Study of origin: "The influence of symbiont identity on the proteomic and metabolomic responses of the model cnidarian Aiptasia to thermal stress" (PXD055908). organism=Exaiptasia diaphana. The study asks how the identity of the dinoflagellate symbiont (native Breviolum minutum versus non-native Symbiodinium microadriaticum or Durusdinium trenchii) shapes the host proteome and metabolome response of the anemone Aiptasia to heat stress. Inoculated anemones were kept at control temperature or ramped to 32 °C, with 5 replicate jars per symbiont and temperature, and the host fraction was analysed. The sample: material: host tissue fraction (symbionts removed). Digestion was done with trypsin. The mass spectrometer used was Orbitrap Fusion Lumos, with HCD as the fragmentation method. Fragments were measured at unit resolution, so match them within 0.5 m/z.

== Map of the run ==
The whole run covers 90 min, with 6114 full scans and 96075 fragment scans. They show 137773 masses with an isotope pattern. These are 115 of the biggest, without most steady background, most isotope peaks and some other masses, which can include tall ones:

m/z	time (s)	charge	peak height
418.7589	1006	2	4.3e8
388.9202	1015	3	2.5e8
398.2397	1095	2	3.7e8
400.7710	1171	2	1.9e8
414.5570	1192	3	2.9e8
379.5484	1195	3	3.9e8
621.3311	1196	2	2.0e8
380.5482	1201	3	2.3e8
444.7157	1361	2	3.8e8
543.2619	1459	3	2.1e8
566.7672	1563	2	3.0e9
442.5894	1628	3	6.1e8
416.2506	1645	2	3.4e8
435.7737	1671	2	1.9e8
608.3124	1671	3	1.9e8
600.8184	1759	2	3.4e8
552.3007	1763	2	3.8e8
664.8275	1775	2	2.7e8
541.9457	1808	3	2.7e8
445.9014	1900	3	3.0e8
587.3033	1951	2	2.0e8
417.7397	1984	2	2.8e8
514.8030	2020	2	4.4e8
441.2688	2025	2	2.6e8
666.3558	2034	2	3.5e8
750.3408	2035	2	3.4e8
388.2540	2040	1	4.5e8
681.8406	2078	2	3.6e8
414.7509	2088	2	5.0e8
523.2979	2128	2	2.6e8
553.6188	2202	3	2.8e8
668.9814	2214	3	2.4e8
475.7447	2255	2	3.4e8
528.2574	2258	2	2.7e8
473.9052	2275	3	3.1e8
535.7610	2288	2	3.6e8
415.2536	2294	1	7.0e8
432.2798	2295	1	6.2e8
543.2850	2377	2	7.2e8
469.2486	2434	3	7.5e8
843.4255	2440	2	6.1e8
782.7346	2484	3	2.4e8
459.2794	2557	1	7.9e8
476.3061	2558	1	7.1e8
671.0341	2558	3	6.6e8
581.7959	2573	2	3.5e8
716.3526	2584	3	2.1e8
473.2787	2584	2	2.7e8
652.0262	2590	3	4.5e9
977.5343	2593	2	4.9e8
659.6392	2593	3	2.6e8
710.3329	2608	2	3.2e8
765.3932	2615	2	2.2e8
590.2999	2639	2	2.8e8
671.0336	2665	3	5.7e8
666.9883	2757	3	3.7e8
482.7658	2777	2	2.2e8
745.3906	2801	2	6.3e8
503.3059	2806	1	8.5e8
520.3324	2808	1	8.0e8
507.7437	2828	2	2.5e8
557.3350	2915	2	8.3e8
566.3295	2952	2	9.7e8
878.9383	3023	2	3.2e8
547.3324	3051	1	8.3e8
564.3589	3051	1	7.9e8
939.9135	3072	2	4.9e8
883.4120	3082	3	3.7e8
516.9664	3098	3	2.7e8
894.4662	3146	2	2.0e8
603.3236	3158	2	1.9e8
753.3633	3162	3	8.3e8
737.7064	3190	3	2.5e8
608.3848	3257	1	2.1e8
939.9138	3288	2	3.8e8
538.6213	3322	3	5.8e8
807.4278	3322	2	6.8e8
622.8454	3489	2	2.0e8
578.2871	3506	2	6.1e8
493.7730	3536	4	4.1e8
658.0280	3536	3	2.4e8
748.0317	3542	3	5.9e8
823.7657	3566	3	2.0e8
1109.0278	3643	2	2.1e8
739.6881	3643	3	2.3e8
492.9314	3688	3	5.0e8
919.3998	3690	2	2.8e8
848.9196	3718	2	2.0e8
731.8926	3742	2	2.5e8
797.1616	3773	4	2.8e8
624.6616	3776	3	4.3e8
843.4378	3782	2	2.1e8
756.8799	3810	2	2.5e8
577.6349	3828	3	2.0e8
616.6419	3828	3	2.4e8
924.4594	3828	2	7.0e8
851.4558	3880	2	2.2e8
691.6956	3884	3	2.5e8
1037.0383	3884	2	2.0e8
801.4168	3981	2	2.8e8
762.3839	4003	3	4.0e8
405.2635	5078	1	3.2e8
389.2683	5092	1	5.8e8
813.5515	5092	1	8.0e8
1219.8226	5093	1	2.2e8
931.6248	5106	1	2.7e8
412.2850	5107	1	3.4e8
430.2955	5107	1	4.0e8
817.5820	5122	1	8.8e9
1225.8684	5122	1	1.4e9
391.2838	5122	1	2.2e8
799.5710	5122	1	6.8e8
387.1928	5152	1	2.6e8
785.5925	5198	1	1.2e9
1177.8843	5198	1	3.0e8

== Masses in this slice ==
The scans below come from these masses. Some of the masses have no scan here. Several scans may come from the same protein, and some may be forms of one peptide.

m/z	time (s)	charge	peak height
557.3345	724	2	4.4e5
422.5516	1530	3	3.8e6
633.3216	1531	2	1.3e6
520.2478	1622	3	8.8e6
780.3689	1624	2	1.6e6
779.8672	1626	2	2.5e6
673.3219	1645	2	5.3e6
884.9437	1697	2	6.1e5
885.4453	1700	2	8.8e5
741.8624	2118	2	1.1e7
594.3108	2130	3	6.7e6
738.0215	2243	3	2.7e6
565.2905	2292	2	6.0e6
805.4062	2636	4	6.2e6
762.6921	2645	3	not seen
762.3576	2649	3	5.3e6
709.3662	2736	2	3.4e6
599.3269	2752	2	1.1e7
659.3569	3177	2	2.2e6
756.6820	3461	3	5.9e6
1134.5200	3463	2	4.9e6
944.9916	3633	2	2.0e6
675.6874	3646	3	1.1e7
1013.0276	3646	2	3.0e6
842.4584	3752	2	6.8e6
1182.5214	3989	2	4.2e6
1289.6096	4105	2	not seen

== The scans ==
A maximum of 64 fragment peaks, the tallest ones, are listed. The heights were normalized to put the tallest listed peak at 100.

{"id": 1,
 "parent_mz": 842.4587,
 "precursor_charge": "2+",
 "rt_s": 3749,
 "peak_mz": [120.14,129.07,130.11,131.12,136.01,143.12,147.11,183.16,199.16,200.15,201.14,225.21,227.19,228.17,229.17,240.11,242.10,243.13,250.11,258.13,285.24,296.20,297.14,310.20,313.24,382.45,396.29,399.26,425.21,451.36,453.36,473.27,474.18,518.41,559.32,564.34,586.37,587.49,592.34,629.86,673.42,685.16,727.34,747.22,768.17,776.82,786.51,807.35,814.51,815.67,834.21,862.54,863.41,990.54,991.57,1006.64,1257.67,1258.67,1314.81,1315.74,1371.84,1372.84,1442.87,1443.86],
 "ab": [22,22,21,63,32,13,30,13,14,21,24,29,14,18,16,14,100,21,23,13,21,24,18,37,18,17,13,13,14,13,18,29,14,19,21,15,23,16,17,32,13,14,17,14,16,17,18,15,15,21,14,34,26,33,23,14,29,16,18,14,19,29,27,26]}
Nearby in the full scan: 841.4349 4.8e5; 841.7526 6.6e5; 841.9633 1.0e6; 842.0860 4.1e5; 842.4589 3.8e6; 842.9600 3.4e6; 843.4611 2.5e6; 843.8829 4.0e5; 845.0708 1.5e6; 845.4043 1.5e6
Fragment annotation:
y1 +K 147.11
y2 +Y 310.20
y3 +Y 473.27
y4 +L 586.37
y6 +YI 862.54
y7 +Q 990.54
y10 +PGL 1257.67
y11 +G 1314.81
y12 +G 1371.84
y13 +A 1442.87
b2 +LQ 242.10
b3 +A 313.24
y1-H2O 129.07
b2-NH3 225.21
b3-NH3 296.20
b7-NH3 564.34
a3 285.24
a5 399.26
imm(Y) 136.01
y7 M+1 991.57
y10 M+1 1258.67
y11 M+1 1315.74
y13 M+1 1443.86
Proposed peptide: LQAGGPGLQYILYYK (prob. 99%)
From: Uncharacterized protein (A0A913XS73)

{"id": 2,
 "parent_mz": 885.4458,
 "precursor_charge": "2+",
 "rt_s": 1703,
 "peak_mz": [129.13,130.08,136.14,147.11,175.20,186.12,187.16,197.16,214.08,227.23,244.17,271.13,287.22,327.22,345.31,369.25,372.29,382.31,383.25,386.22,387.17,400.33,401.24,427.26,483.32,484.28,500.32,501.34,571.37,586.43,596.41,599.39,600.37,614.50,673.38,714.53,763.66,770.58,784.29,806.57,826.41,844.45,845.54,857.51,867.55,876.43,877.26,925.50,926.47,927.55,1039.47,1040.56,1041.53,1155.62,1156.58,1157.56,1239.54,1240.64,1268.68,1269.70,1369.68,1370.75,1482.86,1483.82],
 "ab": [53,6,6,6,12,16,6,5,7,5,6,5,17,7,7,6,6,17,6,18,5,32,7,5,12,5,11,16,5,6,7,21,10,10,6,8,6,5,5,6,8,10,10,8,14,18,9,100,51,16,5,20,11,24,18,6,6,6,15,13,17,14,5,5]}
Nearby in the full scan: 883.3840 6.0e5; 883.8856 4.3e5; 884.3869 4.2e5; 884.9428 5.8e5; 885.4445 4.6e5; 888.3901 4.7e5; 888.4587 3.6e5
Fragment annotation:
y1 +R 175.20
y3 +PN 386.22
y4 +N 500.32
y5 +V 599.39
y6 +D 714.53
y8 +PN 925.50
y9 +D 1040.56
y10 +D 1155.62
y11 +L 1268.68
y12 +T 1369.68
y13 +L 1482.86
b3 +TGK 287.22
b4 +L 400.33
b5 +T 501.34
b6 +L 614.50
b8 +DD 844.45
b12 1269.70
y2-H2O 271.13
y3-NH3 369.25
b4-H2O 382.31
b6-H2O 596.41
b8-H2O 826.41
a4 372.29
a6 586.43
b5-H2O or y4-NH3 483.32
y3 M+1 387.17
b4 M+1 401.24
y5 M+1 600.37
y8 M+1 926.47
y9 M+1 1041.53
y10 M+1 1156.58
y12 M+1 1370.75
y13 M+1 1483.82
Proposed peptide: TGKLTLDDPNDVNPNR with an M+1 precursor (prob. 99%)
From: Uncharacterized protein (A0A913XS73)

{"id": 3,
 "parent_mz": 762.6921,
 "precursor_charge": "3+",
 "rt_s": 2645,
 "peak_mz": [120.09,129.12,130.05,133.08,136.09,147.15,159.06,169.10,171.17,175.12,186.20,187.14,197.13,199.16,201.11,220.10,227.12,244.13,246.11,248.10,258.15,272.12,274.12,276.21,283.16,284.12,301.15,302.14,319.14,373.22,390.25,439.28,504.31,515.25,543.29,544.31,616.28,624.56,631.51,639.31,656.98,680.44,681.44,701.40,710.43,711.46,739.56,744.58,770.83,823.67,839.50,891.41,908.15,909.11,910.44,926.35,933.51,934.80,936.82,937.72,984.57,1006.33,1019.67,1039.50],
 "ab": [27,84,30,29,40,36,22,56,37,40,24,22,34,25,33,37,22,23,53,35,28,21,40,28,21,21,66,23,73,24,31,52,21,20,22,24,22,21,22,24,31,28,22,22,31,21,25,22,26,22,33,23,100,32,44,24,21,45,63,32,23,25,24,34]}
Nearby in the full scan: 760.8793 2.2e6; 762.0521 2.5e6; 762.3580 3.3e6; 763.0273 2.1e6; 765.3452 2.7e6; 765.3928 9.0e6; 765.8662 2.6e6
Fragment annotation:
y1 +K 147.15
y2 +E 276.21
y3 +Y 439.28
y5 +TV 639.31
y6 +A 710.43
y7 +E 839.50
y8 +A 910.44
y9 +E 1039.50
y14^2+ 770.83
y17^2+ +NTI 934.80
y19^2+ +AV 1019.67
b2 +C(cam)S 248.10
b3 +A 319.14
y1-H2O 129.12
y2-H2O 258.15
b3-H2O 301.15
b6-NH3 616.28
a1 133.08
a2 220.10
imm(Y) 136.09
Proposed peptide: C(cam)SAVNTIGKDEAEAEATVYEK with an M+1 precursor (prob. 99%)
From: Uncharacterized protein (A0A913XS73)

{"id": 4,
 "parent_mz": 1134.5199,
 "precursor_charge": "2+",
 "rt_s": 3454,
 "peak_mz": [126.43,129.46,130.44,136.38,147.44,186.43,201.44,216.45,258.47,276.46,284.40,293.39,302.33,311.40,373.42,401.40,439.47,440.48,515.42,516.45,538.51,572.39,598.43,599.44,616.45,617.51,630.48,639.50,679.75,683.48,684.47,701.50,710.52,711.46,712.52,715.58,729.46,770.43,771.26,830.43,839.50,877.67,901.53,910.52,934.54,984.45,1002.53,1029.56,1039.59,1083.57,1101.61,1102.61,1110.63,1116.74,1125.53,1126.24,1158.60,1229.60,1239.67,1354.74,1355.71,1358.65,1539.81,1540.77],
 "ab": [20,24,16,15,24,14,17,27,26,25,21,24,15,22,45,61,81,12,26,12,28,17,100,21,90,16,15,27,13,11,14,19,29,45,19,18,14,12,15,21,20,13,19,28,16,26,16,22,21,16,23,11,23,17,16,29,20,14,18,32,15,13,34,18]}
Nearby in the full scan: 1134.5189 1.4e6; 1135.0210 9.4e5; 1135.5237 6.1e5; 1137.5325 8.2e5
Fragment annotation:
y1 +K 147.44
y2 +E 276.46
y3 +Y 439.47
y4 +V 538.51
y5 +T 639.50
y6 +A 710.52
y7 +E 839.50
y8 +A 910.52
y9 +E 1039.59
y10 +A 1110.63
y11 +E 1239.67
y12 +D 1354.74
y14 +GK 1539.81
y16^2+ +TI 877.67
y17^2+ +N 934.54
y18^2+ +V 984.45
b3 +C(pyrocam)SA 302.33
b4 +V 401.40
b5 +N 515.42
b6 +T 616.45
b7 +I 729.46
b10 +GKD 1029.56
b11 +E 1158.60
b12 +A 1229.60
b13 +E 1358.65
b3-H2O 284.40
b6-H2O 598.43
b7-H2O 711.46
a4 373.42
a7 701.50
p-H2O^2+ 1125.53
imm(Y) 136.38
y3 M+1 440.48
b5 M+1 516.45
b6 M+1 617.51
y12 M+1 1355.71
Proposed peptide: C(pyrocam)SAVNTIGKDEAEAEATVYEK (prob. 70%)
From: Uncharacterized protein (A0A913XS73), if the peptide is right

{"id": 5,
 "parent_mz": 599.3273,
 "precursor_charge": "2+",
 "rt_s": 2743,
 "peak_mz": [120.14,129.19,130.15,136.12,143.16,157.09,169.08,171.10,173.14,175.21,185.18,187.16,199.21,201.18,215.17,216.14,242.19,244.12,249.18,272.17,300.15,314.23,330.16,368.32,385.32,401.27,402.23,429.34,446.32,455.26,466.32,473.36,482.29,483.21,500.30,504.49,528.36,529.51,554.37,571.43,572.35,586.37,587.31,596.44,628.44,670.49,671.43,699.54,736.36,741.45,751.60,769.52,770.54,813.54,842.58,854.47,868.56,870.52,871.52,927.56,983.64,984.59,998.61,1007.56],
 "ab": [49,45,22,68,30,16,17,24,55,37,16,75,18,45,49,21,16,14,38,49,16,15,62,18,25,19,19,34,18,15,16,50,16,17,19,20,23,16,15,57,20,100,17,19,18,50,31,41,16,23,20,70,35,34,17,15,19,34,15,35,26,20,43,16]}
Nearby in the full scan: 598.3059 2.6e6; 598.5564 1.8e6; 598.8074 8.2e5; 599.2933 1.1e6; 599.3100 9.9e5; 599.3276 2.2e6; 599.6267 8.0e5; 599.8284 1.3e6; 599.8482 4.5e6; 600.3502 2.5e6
Fragment annotation:
y1 +R 175.21
y3 +PL 385.32
y5 +GE 571.43
y6 +V 670.49
y7 +V 769.52
y8 +V 868.56
y9 +D 983.64
b2 +DV 215.17
b3 +D 330.16
b4 +V 429.34
b5 +V 528.36
b8 +VGE 813.54
y3-NH3 368.32
y5-NH3 554.37
a2 187.16
a4 401.27
y5 M+1 572.35
y7 M+1 770.54
y9 M+1 984.59
Proposed peptide: DVDVVVGEPLR (prob. 99%)
From: Uncharacterized protein (A0A913XS73)

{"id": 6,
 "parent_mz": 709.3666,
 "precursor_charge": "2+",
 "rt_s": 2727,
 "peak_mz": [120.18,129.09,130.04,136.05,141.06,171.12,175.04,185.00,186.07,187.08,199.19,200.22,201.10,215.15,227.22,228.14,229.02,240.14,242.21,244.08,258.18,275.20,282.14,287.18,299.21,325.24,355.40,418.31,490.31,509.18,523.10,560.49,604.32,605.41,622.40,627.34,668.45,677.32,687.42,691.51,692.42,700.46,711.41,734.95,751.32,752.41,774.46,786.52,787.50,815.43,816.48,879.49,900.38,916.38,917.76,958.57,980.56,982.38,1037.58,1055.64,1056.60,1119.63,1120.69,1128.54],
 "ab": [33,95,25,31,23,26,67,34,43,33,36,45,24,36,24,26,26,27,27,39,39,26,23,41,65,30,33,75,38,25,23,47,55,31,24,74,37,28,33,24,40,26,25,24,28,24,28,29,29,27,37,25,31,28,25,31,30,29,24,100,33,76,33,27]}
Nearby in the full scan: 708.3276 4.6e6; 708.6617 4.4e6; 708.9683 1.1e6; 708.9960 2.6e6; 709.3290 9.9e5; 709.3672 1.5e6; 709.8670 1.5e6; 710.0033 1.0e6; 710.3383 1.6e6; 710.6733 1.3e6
Fragment annotation:
y1 +R 175.04
y5 627.34
y6 +F 774.46
y9 +PTM(ox) 1119.63
y9^2+ 560.49
b2 +QG 186.07
b3 +L 299.21
b3-NH3 282.14
p-H2O^2+ 700.46
imm(F) 120.18
y9 M+1 1120.69
Proposed peptide: QGLPTM(ox)FPQNLR (prob. 90%)
From: Uncharacterized protein (A0A913XS73)

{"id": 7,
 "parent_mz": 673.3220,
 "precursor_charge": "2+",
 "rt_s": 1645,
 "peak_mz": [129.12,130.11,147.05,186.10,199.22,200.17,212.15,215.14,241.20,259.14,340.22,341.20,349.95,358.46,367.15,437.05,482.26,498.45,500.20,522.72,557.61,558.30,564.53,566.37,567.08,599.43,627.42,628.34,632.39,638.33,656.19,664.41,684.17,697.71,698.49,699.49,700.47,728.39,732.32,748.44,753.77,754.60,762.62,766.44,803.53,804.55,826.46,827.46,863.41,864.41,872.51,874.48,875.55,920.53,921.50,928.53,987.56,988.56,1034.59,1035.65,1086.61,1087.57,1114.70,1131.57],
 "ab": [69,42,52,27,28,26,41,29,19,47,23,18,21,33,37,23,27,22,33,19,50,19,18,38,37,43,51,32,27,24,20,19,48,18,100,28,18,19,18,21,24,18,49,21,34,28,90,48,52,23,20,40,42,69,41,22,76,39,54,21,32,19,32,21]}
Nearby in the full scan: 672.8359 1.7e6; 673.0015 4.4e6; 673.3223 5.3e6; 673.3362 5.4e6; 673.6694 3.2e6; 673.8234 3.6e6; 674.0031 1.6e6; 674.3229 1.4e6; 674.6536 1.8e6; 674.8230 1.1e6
Fragment annotation:
y1 +K 147.05
y3 +GY 367.15
y4 +D 482.26
y7 +GNI 766.44
y8 +P 863.41
y9 +G 920.53
y10 +N 1034.59
y11 +P 1131.57
y11^2+ 566.37
b2 +VD 215.14
y1-H2O 129.12
y7-H2O 748.44
p-H2O^2+ 664.41
y9 M+1 921.50
y10 M+1 1035.65
Proposed peptide: VDPNGPGNIDGYK (prob. 99%)
From: Uncharacterized protein (A0A913XS73)

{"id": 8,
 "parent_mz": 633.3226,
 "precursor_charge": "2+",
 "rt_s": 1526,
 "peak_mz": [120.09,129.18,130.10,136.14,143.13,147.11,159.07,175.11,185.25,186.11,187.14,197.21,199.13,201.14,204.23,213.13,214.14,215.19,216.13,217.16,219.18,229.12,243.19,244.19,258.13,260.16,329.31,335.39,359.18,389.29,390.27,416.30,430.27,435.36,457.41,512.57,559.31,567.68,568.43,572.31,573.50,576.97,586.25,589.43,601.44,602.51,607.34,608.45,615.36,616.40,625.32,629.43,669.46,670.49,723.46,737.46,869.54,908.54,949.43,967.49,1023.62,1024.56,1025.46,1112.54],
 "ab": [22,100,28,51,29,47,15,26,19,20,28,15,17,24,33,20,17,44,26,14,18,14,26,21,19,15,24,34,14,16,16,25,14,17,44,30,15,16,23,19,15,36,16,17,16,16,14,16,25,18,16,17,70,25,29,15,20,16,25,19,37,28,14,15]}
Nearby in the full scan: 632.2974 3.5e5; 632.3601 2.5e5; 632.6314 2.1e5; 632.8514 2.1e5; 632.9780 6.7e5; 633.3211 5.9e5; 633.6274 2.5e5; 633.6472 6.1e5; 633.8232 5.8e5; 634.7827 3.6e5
Fragment annotation:
y1 +K 147.11
y2 +G 204.23
y6 608.45
y7 +D 723.46
y9 +GK 908.54
y10 +D 1023.62
y10^2+ 512.57
y11^2+ +E 576.97
b2 +IE 243.19
b9 949.43
y1-H2O 129.18
y2-H2O 186.11
y2-NH3 187.14
a2 215.19
imm(F) 120.09
y10 M+1 1024.56
Proposed peptide: IEDGKDGFSLGK (prob. 95%)
From: Uncharacterized protein (A0A913XS73)

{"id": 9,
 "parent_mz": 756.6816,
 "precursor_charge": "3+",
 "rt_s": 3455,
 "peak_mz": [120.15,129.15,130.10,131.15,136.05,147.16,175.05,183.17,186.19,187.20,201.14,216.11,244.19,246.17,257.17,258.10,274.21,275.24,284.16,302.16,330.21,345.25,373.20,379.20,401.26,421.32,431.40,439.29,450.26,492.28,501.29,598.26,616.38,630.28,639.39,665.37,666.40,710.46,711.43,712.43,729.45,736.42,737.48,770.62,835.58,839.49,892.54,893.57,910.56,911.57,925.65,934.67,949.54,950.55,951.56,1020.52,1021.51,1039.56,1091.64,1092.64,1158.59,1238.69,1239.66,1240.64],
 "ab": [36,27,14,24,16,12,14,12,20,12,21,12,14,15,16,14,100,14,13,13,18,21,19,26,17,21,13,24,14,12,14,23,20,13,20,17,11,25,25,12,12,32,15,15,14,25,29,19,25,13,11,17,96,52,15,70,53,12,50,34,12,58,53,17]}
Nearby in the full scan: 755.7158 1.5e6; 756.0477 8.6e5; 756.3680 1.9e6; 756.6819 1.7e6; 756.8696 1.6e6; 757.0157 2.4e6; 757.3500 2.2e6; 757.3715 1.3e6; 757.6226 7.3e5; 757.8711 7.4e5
Fragment annotation:
y1 +K 147.16
y3 +YE 439.29
y5 +TV 639.39
y6 +A 710.46
y7 +E 839.49
y8 +A 910.56
y9 +E 1039.56
y14^2+ 770.62
y17^2+ +NTI 934.67
b3 +C(pyrocam)SA 302.16
b4 +V 401.26
b6 +NT 616.38
b7 +I 729.45
b11 1158.59
y1-H2O 129.15
y3-H2O 421.32
y8-H2O 892.54
y17-H2O^2+ 925.65
b3-H2O 284.16
b6-H2O 598.26
b7-H2O 711.43
a3 274.21
a4 373.20
imm(Y) 136.05
b7-H2O M+1 712.43
y8-H2O M+1 893.57
y8 M+1 911.57
Proposed peptide: C(pyrocam)SAVNTIGKDEAEAEATVYEK (prob. 70%)
From: Uncharacterized protein (A0A913XS73), if the peptide is right

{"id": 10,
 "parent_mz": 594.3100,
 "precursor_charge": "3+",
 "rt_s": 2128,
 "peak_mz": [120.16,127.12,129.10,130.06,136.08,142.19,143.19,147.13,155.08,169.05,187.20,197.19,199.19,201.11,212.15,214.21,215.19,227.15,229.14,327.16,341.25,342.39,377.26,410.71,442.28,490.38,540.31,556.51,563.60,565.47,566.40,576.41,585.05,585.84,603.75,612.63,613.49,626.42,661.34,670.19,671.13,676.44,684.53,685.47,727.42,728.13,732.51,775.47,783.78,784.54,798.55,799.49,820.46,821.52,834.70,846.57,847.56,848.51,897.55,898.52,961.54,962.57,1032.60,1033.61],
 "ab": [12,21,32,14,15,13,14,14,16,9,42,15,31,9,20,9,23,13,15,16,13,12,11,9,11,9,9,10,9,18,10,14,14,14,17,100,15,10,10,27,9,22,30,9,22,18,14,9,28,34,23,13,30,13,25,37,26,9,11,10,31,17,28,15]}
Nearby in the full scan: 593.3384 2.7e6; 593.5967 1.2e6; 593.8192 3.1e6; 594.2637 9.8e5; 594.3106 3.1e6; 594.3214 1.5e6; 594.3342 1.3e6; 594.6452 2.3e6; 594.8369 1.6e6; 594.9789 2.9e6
Fragment annotation:
y1 +K 147.13
y6 684.53
y7 +N 798.55
y8 +V 897.55
y11^2+ +PND 612.63
y12^2+ +D 670.19
y13^2+ +D 727.42
y15^2+ +TL 834.70
b2 +LT 215.19
y1-H2O 129.10
b2-H2O 197.19
a2 187.20
b5-H2O or b10-H2O^2+ 540.31
y6 M+1 685.47
y7 M+1 799.49
Proposed peptide: LTLDDPNDVNPNRGLK (prob. 99%)
From: Uncharacterized protein (A0A913XS73)

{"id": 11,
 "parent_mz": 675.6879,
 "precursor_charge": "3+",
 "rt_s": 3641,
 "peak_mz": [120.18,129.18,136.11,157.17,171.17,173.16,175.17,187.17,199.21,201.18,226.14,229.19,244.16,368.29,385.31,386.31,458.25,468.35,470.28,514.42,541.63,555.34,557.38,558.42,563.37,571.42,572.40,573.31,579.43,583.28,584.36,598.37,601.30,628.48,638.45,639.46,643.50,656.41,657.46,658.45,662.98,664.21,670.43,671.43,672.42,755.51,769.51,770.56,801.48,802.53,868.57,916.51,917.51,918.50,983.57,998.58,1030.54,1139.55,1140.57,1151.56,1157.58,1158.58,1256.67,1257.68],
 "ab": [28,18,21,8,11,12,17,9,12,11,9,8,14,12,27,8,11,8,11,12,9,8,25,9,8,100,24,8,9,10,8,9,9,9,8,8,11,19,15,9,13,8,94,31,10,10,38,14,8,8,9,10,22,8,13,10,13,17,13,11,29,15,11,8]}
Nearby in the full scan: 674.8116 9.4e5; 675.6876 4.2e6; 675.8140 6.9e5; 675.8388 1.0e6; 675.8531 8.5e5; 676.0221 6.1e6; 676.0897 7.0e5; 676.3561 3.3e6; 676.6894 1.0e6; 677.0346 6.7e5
Relative to scan 5, this peptide measures about 827.40 Da heavier. Shared peaks include scan 5's y1, y3, y5, y6, y7, y8 and y9. Moved by the same mass: that scan's b3 to 1157.58 (b10 here), b4 to 1256.67 (b11 here).
Fragment annotation:
y1 +R 175.17
y3 +PL 385.31
y4 +E 514.42
y5 +G 571.42
y6 +V 670.43
y7 +V 769.51
y8 +V 868.57
y9 +D 983.57
b2 +EN 244.16
b5 +EDI 601.30
b10 1157.58
b10^2+ 579.43
b11 +V 1256.67
y1-H2O 157.17
y3-NH3 368.29
b2-H2O 226.14
b5-H2O 583.28
b10-H2O 1139.55
y3 M+1 386.31
y5 M+1 572.40
y6 M+1 671.43
y7 M+1 770.56
b10-H2O M+1 1140.57
b10 M+1 1158.58
b11 M+1 1257.68
Proposed peptide: ENEDIVKDVDVVVGEPLR (prob. 99%)
From: Uncharacterized protein (A0A913XS73)

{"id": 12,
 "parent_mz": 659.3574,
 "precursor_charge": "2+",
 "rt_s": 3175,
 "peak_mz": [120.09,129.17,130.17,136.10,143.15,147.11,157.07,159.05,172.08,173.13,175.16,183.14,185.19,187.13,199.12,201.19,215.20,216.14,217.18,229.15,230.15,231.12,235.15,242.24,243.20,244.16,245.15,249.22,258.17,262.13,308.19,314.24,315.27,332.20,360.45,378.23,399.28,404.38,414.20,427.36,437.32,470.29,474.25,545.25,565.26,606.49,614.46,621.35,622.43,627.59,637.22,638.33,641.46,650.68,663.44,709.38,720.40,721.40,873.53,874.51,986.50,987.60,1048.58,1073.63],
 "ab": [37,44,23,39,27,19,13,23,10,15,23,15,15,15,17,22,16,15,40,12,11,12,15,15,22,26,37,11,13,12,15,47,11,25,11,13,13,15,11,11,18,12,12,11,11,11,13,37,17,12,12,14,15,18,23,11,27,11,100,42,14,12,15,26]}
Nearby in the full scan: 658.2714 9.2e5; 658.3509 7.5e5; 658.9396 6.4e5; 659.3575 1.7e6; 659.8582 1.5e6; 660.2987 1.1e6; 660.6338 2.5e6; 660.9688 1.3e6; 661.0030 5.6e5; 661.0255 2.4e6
Fragment annotation:
y1 +K 147.11
y4 +GSL 404.38
y6 +SD 606.49
y7 +G 663.44
y9 +PI 873.53
y9^2+ 437.32
y10 +I 986.50
y11 +S 1073.63
b2 +ML 245.15
b3 +S 332.20
y1-H2O 129.17
y2-H2O 242.24
y2-NH3 243.20
b3-H2O 314.24
b4-H2O 427.36
a2 217.18
p-H2O^2+ 650.68
y9 M+1 874.51
Proposed peptide: MLSIPIGSDGSLK (prob. 95%)
From: Uncharacterized protein (A0A913XS73)

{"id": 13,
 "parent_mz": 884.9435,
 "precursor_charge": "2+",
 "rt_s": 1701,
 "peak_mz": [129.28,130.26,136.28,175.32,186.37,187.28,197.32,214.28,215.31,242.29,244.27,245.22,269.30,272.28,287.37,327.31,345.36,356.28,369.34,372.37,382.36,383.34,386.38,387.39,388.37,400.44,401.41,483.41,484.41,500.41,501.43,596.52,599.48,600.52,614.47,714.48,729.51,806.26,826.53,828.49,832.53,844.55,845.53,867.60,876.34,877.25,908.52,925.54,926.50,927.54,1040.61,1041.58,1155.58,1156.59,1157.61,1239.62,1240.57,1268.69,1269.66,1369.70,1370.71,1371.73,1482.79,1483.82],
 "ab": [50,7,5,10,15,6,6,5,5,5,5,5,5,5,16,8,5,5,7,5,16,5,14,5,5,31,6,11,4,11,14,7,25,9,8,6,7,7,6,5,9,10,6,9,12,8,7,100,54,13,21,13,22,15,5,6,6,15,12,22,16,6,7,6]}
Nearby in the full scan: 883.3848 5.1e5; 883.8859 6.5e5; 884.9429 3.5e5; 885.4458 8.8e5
Fragment annotation:
y1 +R 175.32
y3 +PN 386.38
y4 +N 500.41
y5 +V 599.48
y6 +D 714.48
y7 +N 828.49
y8 +P 925.54
y9 +D 1040.61
y10 +D 1155.58
y11 +L 1268.69
y12 +T 1369.70
y13 +L 1482.79
y14^2+ +K 806.26
b3 +TGK 287.37
b4 +L 400.44
b5 +T 501.43
b6 +L 614.47
b7 +D 729.51
b8 +D 844.55
y2-NH3 272.28
y3-NH3 369.34
y8-NH3 908.52
b3-H2O 269.30
b4-H2O 382.36
b5-H2O 483.41
b6-H2O 596.52
b8-H2O 826.53
a4 372.37
p-H2O^2+ 876.34
y3 M+1 387.39
b4 M+1 401.41
y5 M+1 600.52
b8 M+1 845.53
y8 M+1 926.50
y9 M+1 1041.58
y10 M+1 1156.59
y12 M+1 1370.71
y13 M+1 1483.82
Proposed peptide: TGKLTLDDPNDVNPNR (prob. 99%)
From: Uncharacterized protein (A0A913XS73)

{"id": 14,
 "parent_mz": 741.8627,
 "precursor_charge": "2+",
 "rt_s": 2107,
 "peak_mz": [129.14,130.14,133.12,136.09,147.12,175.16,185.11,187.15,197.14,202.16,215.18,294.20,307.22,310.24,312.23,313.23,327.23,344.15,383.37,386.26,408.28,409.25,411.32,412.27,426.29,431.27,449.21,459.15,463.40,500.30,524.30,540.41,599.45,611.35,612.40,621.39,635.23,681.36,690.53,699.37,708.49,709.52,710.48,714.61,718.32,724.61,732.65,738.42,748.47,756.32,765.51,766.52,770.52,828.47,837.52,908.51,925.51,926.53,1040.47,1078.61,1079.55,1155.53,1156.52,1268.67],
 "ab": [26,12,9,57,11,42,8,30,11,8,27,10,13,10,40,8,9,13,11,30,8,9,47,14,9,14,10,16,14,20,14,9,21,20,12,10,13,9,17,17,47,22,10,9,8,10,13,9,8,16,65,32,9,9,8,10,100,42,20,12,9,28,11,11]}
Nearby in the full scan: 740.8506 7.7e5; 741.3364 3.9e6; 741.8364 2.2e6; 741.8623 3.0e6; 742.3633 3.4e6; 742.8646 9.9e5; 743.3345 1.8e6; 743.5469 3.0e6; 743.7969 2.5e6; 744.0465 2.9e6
Compared with scan 13, the neutral mass is about 286.16 Da lighter. Recurring here: that scan's y3, y4, y5, y7, y8, y9, y10 and y11. Shifted by that mass: scan 13's b5 to 215.18 (b2 here).
Fragment annotation:
y1 +R 175.16
y3 +PN 386.26
y4 +N 500.30
y5 +V 599.45
y7 +ND 828.47
y8 +P 925.51
y8^2+ 463.40
y9 +D 1040.47
y10 +D 1155.53
y11 +L 1268.67
b2 +LT 215.18
y8-NH3 908.51
b2-H2O 197.14
b3-H2O 310.24
a2 187.15
y8 M+1 926.53
y10 M+1 1156.52
Proposed peptide: LTLDDPNDVNPNR (prob. 99%)
From: Uncharacterized protein (A0A913XS73)

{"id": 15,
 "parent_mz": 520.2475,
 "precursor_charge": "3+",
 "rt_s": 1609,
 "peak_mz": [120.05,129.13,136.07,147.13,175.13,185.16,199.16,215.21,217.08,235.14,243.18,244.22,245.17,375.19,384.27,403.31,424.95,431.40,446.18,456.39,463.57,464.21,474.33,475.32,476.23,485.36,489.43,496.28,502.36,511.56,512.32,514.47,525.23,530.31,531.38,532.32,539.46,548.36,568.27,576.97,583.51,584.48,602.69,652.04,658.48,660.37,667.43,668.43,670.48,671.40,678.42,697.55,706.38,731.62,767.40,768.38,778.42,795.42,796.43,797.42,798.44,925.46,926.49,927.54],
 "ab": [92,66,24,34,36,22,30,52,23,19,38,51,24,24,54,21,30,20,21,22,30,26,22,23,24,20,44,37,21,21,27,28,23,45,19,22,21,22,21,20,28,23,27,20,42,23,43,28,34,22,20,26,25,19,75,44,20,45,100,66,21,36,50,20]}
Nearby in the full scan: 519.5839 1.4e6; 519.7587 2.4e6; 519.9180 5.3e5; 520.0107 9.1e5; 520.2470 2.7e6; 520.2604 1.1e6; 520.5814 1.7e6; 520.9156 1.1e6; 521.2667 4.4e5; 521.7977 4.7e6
Fragment annotation:
y1 +K 147.13
y2 +P 244.22
y4 +DH 496.28
y6 +SS 670.48
y7 +P 767.40
y7^2+ 384.27
y13^2+ 706.38
b4 403.31
b12^2+ 658.48
y1-H2O 129.13
b6-H2O 660.37
b5-H2O or b10^2+ 532.32
p-H2O^3+ 514.47
imm(F) 120.05
y7 M+1 768.38
Proposed peptide: FGPTFQNPSSDHPK (prob. 99%)
From: Uncharacterized protein (A0A913XS73)

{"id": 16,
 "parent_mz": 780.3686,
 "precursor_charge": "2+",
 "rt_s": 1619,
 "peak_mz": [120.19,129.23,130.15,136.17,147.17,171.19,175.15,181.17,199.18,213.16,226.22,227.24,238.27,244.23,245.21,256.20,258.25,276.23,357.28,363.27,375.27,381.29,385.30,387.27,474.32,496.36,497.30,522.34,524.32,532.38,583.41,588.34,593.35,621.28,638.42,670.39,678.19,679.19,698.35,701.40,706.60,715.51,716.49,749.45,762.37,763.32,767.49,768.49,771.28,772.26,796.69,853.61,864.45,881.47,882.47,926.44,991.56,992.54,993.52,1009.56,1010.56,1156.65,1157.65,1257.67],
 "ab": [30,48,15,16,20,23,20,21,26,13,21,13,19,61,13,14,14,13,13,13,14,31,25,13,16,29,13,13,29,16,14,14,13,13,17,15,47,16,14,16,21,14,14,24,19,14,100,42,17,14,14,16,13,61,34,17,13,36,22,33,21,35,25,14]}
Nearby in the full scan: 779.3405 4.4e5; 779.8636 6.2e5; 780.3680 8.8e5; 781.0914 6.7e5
Fragment annotation:
y1 +K 147.17
y2 +P 244.23
y3 +H 381.29
y4 +D 496.36
y5 +S 583.41
y6 +S 670.39
y7 +P 767.49
y8 +N 881.47
y9 +Q 1009.56
y10 +F 1156.65
y11 +T 1257.67
y12^2+ +P 678.19
y13^2+ +G 706.60
y1-H2O 129.23
y2-H2O 226.22
y3-H2O 363.27
y7-H2O 749.45
y8-NH3 864.45
y9-H2O 991.56
y9-NH3 992.54
b4-H2O 385.30
b5-H2O 532.38
a4 375.27
a5 522.34
y4 M+1 497.30
y7 M+1 768.49
y8 M+1 882.47
y9-NH3 M+1 993.52
y9 M+1 1010.56
y10 M+1 1157.65
Proposed peptide: FGPTFQNPSSDHPK with an M+1 precursor (prob. 99%)
From: Uncharacterized protein (A0A913XS73)

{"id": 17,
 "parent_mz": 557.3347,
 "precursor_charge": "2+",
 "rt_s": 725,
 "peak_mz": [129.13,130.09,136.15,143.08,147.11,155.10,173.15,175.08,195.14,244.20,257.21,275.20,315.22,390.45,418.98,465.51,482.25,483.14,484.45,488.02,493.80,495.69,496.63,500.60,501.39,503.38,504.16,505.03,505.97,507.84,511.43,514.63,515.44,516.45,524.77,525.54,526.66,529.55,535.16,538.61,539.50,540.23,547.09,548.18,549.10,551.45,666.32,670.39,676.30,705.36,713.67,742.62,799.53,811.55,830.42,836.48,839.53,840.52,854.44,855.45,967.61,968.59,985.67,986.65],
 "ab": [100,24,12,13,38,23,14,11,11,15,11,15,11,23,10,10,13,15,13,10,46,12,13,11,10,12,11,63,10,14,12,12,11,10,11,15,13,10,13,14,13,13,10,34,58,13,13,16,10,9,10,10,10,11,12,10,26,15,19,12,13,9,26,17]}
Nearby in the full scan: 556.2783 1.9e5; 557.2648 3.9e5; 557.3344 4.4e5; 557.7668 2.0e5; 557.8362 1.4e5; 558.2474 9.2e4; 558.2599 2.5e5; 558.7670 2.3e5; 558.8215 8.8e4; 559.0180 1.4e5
Fragment annotation:
y1 +K 147.11
y2 +K 275.20
y7 742.62
y8 +G 799.53
y10 +GE 985.67
b3 +KGE 315.22
b9 839.53
b10 +K 967.61
y1-H2O 129.13
y2-H2O 257.21
p-H2O^2+ 548.18
b9 M+1 840.52
b10 M+1 968.59
y10 M+1 986.65
Proposed peptide: KGEGPISGIKK (prob. 99%)
From: Uncharacterized protein (A0A913XS73)

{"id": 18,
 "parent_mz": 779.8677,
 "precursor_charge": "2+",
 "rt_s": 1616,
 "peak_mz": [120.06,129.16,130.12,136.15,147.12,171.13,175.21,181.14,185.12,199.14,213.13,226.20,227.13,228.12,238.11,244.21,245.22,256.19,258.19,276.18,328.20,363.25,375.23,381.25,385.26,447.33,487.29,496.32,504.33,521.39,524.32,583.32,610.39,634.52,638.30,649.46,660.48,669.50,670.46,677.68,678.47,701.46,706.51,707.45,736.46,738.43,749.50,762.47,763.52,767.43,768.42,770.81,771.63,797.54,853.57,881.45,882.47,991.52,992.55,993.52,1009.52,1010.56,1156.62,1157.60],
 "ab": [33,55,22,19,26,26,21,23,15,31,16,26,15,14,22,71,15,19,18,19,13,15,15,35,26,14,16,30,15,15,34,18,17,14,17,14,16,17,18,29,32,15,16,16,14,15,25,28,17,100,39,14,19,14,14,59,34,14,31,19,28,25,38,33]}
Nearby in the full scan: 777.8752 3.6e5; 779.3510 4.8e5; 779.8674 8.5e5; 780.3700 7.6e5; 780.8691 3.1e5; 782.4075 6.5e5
The same neutral mass as scan 15, at another charge and at about the same time. Recurring here: that scan's y1, y2, y4, y6, y7 and y13^2+.
Fragment annotation:
y1 +K 147.12
y2 +P 244.21
y3 +H 381.25
y4 +D 496.32
y5 +S 583.32
y6 +S 670.46
y7 +P 767.43
y8 +N 881.45
y9 +Q 1009.52
y10 +F 1156.62
y13^2+ +GPT 706.51
b6 678.47
y1-H2O 129.16
y2-H2O 226.20
y3-H2O 363.25
y9-H2O 991.52
b4-H2O 385.26
a4 375.23
p-H2O^2+ 770.81
y7 M+1 768.42
y8 M+1 882.47
y10 M+1 1157.60
Proposed peptide: FGPTFQNPSSDHPK (prob. 99%)
From: Uncharacterized protein (A0A913XS73)

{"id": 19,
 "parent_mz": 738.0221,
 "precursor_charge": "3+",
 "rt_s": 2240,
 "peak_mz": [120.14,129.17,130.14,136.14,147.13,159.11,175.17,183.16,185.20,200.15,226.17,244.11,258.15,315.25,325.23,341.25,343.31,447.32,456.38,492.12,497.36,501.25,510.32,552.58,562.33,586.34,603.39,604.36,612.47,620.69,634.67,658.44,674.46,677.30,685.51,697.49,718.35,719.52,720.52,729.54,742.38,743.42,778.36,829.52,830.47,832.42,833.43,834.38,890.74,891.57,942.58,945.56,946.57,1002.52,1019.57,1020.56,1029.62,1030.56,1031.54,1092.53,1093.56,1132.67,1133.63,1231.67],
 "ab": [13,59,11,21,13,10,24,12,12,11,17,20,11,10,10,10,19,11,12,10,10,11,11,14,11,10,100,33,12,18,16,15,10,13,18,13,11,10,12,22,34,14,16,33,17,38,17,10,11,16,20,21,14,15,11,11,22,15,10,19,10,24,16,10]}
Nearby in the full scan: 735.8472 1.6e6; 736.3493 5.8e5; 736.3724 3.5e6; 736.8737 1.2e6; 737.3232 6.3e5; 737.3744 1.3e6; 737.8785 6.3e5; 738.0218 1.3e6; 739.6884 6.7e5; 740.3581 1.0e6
Fragment annotation:
y1 +R 175.17
y5 603.39
y6 +D 718.35
y7 +N 832.42
y8 +I 945.56
y9 +F 1092.53
b2 +KA 200.15
b3 +D 315.25
b5 +AD 501.25
b11^2+ 634.67
b18^2+ 1019.57
y5-NH3 586.34
b2-NH3 183.16
imm(F) 120.14
imm(Y) 136.14
y5 M+1 604.36
y7 M+1 833.43
y8 M+1 946.57
y9 M+1 1093.56
Proposed peptide: KADADKYAQEFINDPTTER (prob. 99%)
From: Uncharacterized protein (A0A913XS73)

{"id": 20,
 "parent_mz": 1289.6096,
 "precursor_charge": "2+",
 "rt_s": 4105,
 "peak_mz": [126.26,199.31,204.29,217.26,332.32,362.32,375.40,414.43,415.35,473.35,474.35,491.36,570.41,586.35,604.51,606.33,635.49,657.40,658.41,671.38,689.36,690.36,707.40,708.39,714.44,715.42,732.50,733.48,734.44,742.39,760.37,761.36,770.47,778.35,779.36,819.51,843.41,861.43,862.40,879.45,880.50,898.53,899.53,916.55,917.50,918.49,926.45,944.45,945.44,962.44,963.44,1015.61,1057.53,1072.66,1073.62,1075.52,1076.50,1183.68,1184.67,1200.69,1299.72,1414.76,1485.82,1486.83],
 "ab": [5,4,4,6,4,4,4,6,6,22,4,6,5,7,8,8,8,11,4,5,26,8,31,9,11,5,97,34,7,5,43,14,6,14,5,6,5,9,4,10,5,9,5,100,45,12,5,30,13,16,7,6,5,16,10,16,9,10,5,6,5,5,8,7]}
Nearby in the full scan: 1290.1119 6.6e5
Fragment annotation:
y3 +DLK 375.40
y5 +PY 635.49
y6 +P 732.50
y7 +S 819.51
y8 +P 916.55
y9 +V 1015.61
y10 +G 1072.66
y11 +Q 1200.69
y12 +V 1299.72
y13 +D 1414.76
y14 +A 1485.82
b3 +(pyro)-QYS 362.32
b4 +E 491.36
b5 +D 606.33
b6 +T 707.40
b7 +A 778.35
b8 +T 879.45
y6-H2O 714.44
y8-H2O 898.53
y11-NH3 1183.68
b4-H2O 473.35
b6-H2O 689.36
b7-H2O 760.37
b8-H2O 861.43
b9-H2O 962.44
b10-H2O 1075.52
b6 M+1 708.39
y6 M+1 733.48
b7 M+1 779.36
b8 M+1 880.50
y8 M+1 917.50
y10 M+1 1073.62
y11-NH3 M+1 1184.67
y14 M+1 1486.83
Proposed peptide: (pyro)-QYSEDTATTIADVQGVPSPPYDLK (prob. 99%)
From: Uncharacterized protein (A0A913XS73)

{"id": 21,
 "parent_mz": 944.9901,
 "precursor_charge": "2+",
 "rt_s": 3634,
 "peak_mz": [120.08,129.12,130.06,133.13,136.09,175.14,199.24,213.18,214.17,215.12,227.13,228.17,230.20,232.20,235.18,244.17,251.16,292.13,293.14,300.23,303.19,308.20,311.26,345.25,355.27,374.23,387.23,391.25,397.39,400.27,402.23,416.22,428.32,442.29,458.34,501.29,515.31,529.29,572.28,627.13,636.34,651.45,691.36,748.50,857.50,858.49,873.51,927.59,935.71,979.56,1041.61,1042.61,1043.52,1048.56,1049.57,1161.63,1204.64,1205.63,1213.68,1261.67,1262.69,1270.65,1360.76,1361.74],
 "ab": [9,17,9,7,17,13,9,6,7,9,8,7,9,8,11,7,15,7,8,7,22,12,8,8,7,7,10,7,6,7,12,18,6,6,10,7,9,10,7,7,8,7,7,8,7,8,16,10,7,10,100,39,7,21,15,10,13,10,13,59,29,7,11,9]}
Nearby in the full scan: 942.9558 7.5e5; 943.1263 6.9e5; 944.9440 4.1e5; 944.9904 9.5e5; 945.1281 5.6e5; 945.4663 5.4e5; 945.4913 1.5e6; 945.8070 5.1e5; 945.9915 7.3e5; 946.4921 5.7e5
Fragment annotation:
y1 +R 175.14
y7 873.51
y9 +PA 1041.61
y10 +Y 1204.64
y11 +G 1261.67
y12 +V 1360.76
b2 +LI 227.13
b3 +C(cam) 387.23
b4 +A 458.34
b5 +A 529.29
a2 199.24
a5 501.29
b9-H2O or y8-NH3 927.59
imm(Y) 136.09
y9 M+1 1042.61
y10 M+1 1205.63
y11 M+1 1262.69
y12 M+1 1361.74
Proposed peptide: LIC(cam)AAVGYPAPSITWNR (prob. 99%)
From: Uncharacterized protein (A0A913XS73)

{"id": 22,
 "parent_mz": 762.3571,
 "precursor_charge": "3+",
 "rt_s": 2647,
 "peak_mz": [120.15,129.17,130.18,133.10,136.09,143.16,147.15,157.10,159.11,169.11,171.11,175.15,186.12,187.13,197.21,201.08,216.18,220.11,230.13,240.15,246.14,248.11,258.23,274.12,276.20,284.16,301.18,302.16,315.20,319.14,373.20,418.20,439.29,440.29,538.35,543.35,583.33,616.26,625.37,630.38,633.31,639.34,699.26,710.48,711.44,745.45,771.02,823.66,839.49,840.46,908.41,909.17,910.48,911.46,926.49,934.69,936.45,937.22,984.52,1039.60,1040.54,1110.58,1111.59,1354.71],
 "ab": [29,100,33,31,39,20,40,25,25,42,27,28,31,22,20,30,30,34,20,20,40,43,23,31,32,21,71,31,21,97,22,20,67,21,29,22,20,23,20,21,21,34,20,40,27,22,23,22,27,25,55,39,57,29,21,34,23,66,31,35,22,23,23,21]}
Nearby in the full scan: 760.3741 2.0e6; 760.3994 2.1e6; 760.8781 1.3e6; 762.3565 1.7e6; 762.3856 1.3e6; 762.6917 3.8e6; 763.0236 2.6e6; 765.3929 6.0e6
Fragment annotation:
y1 +K 147.15
y2 +E 276.20
y3 +Y 439.29
y4 +V 538.35
y5 +T 639.34
y6 +A 710.48
y7 +E 839.49
y8 +A 910.48
y9 +E 1039.60
y10 +A 1110.58
y12 +DE 1354.71
y17^2+ 934.69
b2 +C(cam)S 248.11
b3 +A 319.14
b4 +V 418.20
b6 +NT 633.31
y1-H2O 129.17
y2-H2O 258.23
b2-H2O 230.13
b3-H2O 301.18
b6-NH3 616.26
a1 133.10
a2 220.11
imm(Y) 136.09
y3 M+1 440.29
y8 M+1 911.46
y9 M+1 1040.54
Proposed peptide: C(cam)SAVNTIGKDEAEAEATVYEK (prob. 99%)
From: Uncharacterized protein (A0A913XS73)

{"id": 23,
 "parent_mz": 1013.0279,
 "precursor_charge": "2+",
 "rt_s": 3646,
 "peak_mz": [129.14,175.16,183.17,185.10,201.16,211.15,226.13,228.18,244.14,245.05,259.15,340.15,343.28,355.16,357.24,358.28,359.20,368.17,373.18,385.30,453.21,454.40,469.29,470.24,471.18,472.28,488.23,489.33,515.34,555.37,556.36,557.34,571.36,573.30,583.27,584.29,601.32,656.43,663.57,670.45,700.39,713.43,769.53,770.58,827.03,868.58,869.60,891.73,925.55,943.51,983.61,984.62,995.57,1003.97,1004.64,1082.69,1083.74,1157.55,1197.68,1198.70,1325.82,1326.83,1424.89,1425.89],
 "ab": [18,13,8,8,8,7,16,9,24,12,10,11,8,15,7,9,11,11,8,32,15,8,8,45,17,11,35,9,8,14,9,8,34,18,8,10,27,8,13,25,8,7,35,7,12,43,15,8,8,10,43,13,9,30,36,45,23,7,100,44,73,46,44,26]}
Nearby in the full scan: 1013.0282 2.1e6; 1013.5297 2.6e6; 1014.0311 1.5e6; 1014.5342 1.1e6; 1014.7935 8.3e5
Same neutral mass as scan 11, in a different charge state and at about the same time. The peaks in common include that scan's b10, y1, y3, y5, y6, y7, y8 and y9.
Fragment annotation:
y1 +R 175.16
y3 +PL 385.30
y5 +GE 571.36
y6 +V 670.45
y7 +V 769.53
y8 +V 868.58
y9 +D 983.61
y10 +V 1082.69
y11 +D 1197.68
y12 +K 1325.82
y12^2+ 663.57
y13 +V 1424.89
y15^2+ +DI 827.03
y16^2+ +E 891.73
b2 +EN 244.14
b3 +E 373.18
b4 +D 488.23
b5 +I 601.32
b6 +V 700.39
b8 +KD 943.51
b10 +VD 1157.55
b2-H2O 226.13
b3-H2O 355.16
b4-H2O 470.24
b5-H2O 583.27
b5-NH3 584.29
b8-H2O 925.55
a5 573.30
p-H2O^2+ 1003.97
b4 M+1 489.33
y7 M+1 770.58
y8 M+1 869.60
y9 M+1 984.62
y10 M+1 1083.74
y11 M+1 1198.70
y12 M+1 1326.83
y13 M+1 1425.89
Proposed peptide: ENEDIVKDVDVVVGEPLR (prob. 99%)
From: Uncharacterized protein (A0A913XS73)

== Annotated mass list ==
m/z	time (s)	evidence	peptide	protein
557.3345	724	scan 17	KGEGPISGIKK	Uncharacterized protein (A0A913XS73)
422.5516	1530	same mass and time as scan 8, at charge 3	IEDGKDGFSLGK	Uncharacterized protein (A0A913XS73)
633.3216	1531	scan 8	IEDGKDGFSLGK	Uncharacterized protein (A0A913XS73)
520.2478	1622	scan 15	FGPTFQNPSSDHPK	Uncharacterized protein (A0A913XS73)
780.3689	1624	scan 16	FGPTFQNPSSDHPK with an M+1 precursor	Uncharacterized protein (A0A913XS73)
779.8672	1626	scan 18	FGPTFQNPSSDHPK	Uncharacterized protein (A0A913XS73)
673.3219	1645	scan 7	VDPNGPGNIDGYK	Uncharacterized protein (A0A913XS73)
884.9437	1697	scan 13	TGKLTLDDPNDVNPNR	Uncharacterized protein (A0A913XS73)
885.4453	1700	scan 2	TGKLTLDDPNDVNPNR with an M+1 precursor	Uncharacterized protein (A0A913XS73)
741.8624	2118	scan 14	LTLDDPNDVNPNR	Uncharacterized protein (A0A913XS73)
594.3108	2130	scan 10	LTLDDPNDVNPNRGLK	Uncharacterized protein (A0A913XS73)
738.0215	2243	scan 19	KADADKYAQEFINDPTTER	Uncharacterized protein (A0A913XS73)
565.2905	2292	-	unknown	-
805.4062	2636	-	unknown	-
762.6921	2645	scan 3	C(cam)SAVNTIGKDEAEAEATVYEK with an M+1 precursor	Uncharacterized protein (A0A913XS73)
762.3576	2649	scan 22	C(cam)SAVNTIGKDEAEAEATVYEK	Uncharacterized protein (A0A913XS73)
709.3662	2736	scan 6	QGLPTM(ox)FPQNLR	Uncharacterized protein (A0A913XS73)
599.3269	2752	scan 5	DVDVVVGEPLR	Uncharacterized protein (A0A913XS73)
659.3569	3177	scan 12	MLSIPIGSDGSLK	Uncharacterized protein (A0A913XS73)
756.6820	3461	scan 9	C(pyrocam)SAVNTIGKDEAEAEATVYEK (uncertain)	Uncharacterized protein (A0A913XS73), if the peptide is right
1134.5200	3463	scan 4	C(pyrocam)SAVNTIGKDEAEAEATVYEK (uncertain)	Uncharacterized protein (A0A913XS73), if the peptide is right
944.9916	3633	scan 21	LIC(cam)AAVGYPAPSITWNR	Uncharacterized protein (A0A913XS73)
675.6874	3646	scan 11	ENEDIVKDVDVVVGEPLR	Uncharacterized protein (A0A913XS73)
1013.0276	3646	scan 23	ENEDIVKDVDVVVGEPLR	Uncharacterized protein (A0A913XS73)
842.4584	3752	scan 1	LQAGGPGLQYILYYK	Uncharacterized protein (A0A913XS73)
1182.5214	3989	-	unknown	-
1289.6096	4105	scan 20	(pyro)-QYSEDTATTIADVQGVPSPPYDLK	Uncharacterized protein (A0A913XS73)

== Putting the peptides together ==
- Scans 1, 2, 3, 5, 6, 7, 8, 10, 11, 12, 13, 14, 15, 16, 17, 18, 19, 20, 21, 22 and 23: 16 peptides of Uncharacterized protein (A0A913XS73). These scans cover residues 32-50, 133-150, 243-256, 269-285, 296-307, 361-373, 515-535, 611-634, 725-736, 755-769, 881-899, 921-931 and 963-975 of its 1398 residues. Scans 4 and 9 may belong here too.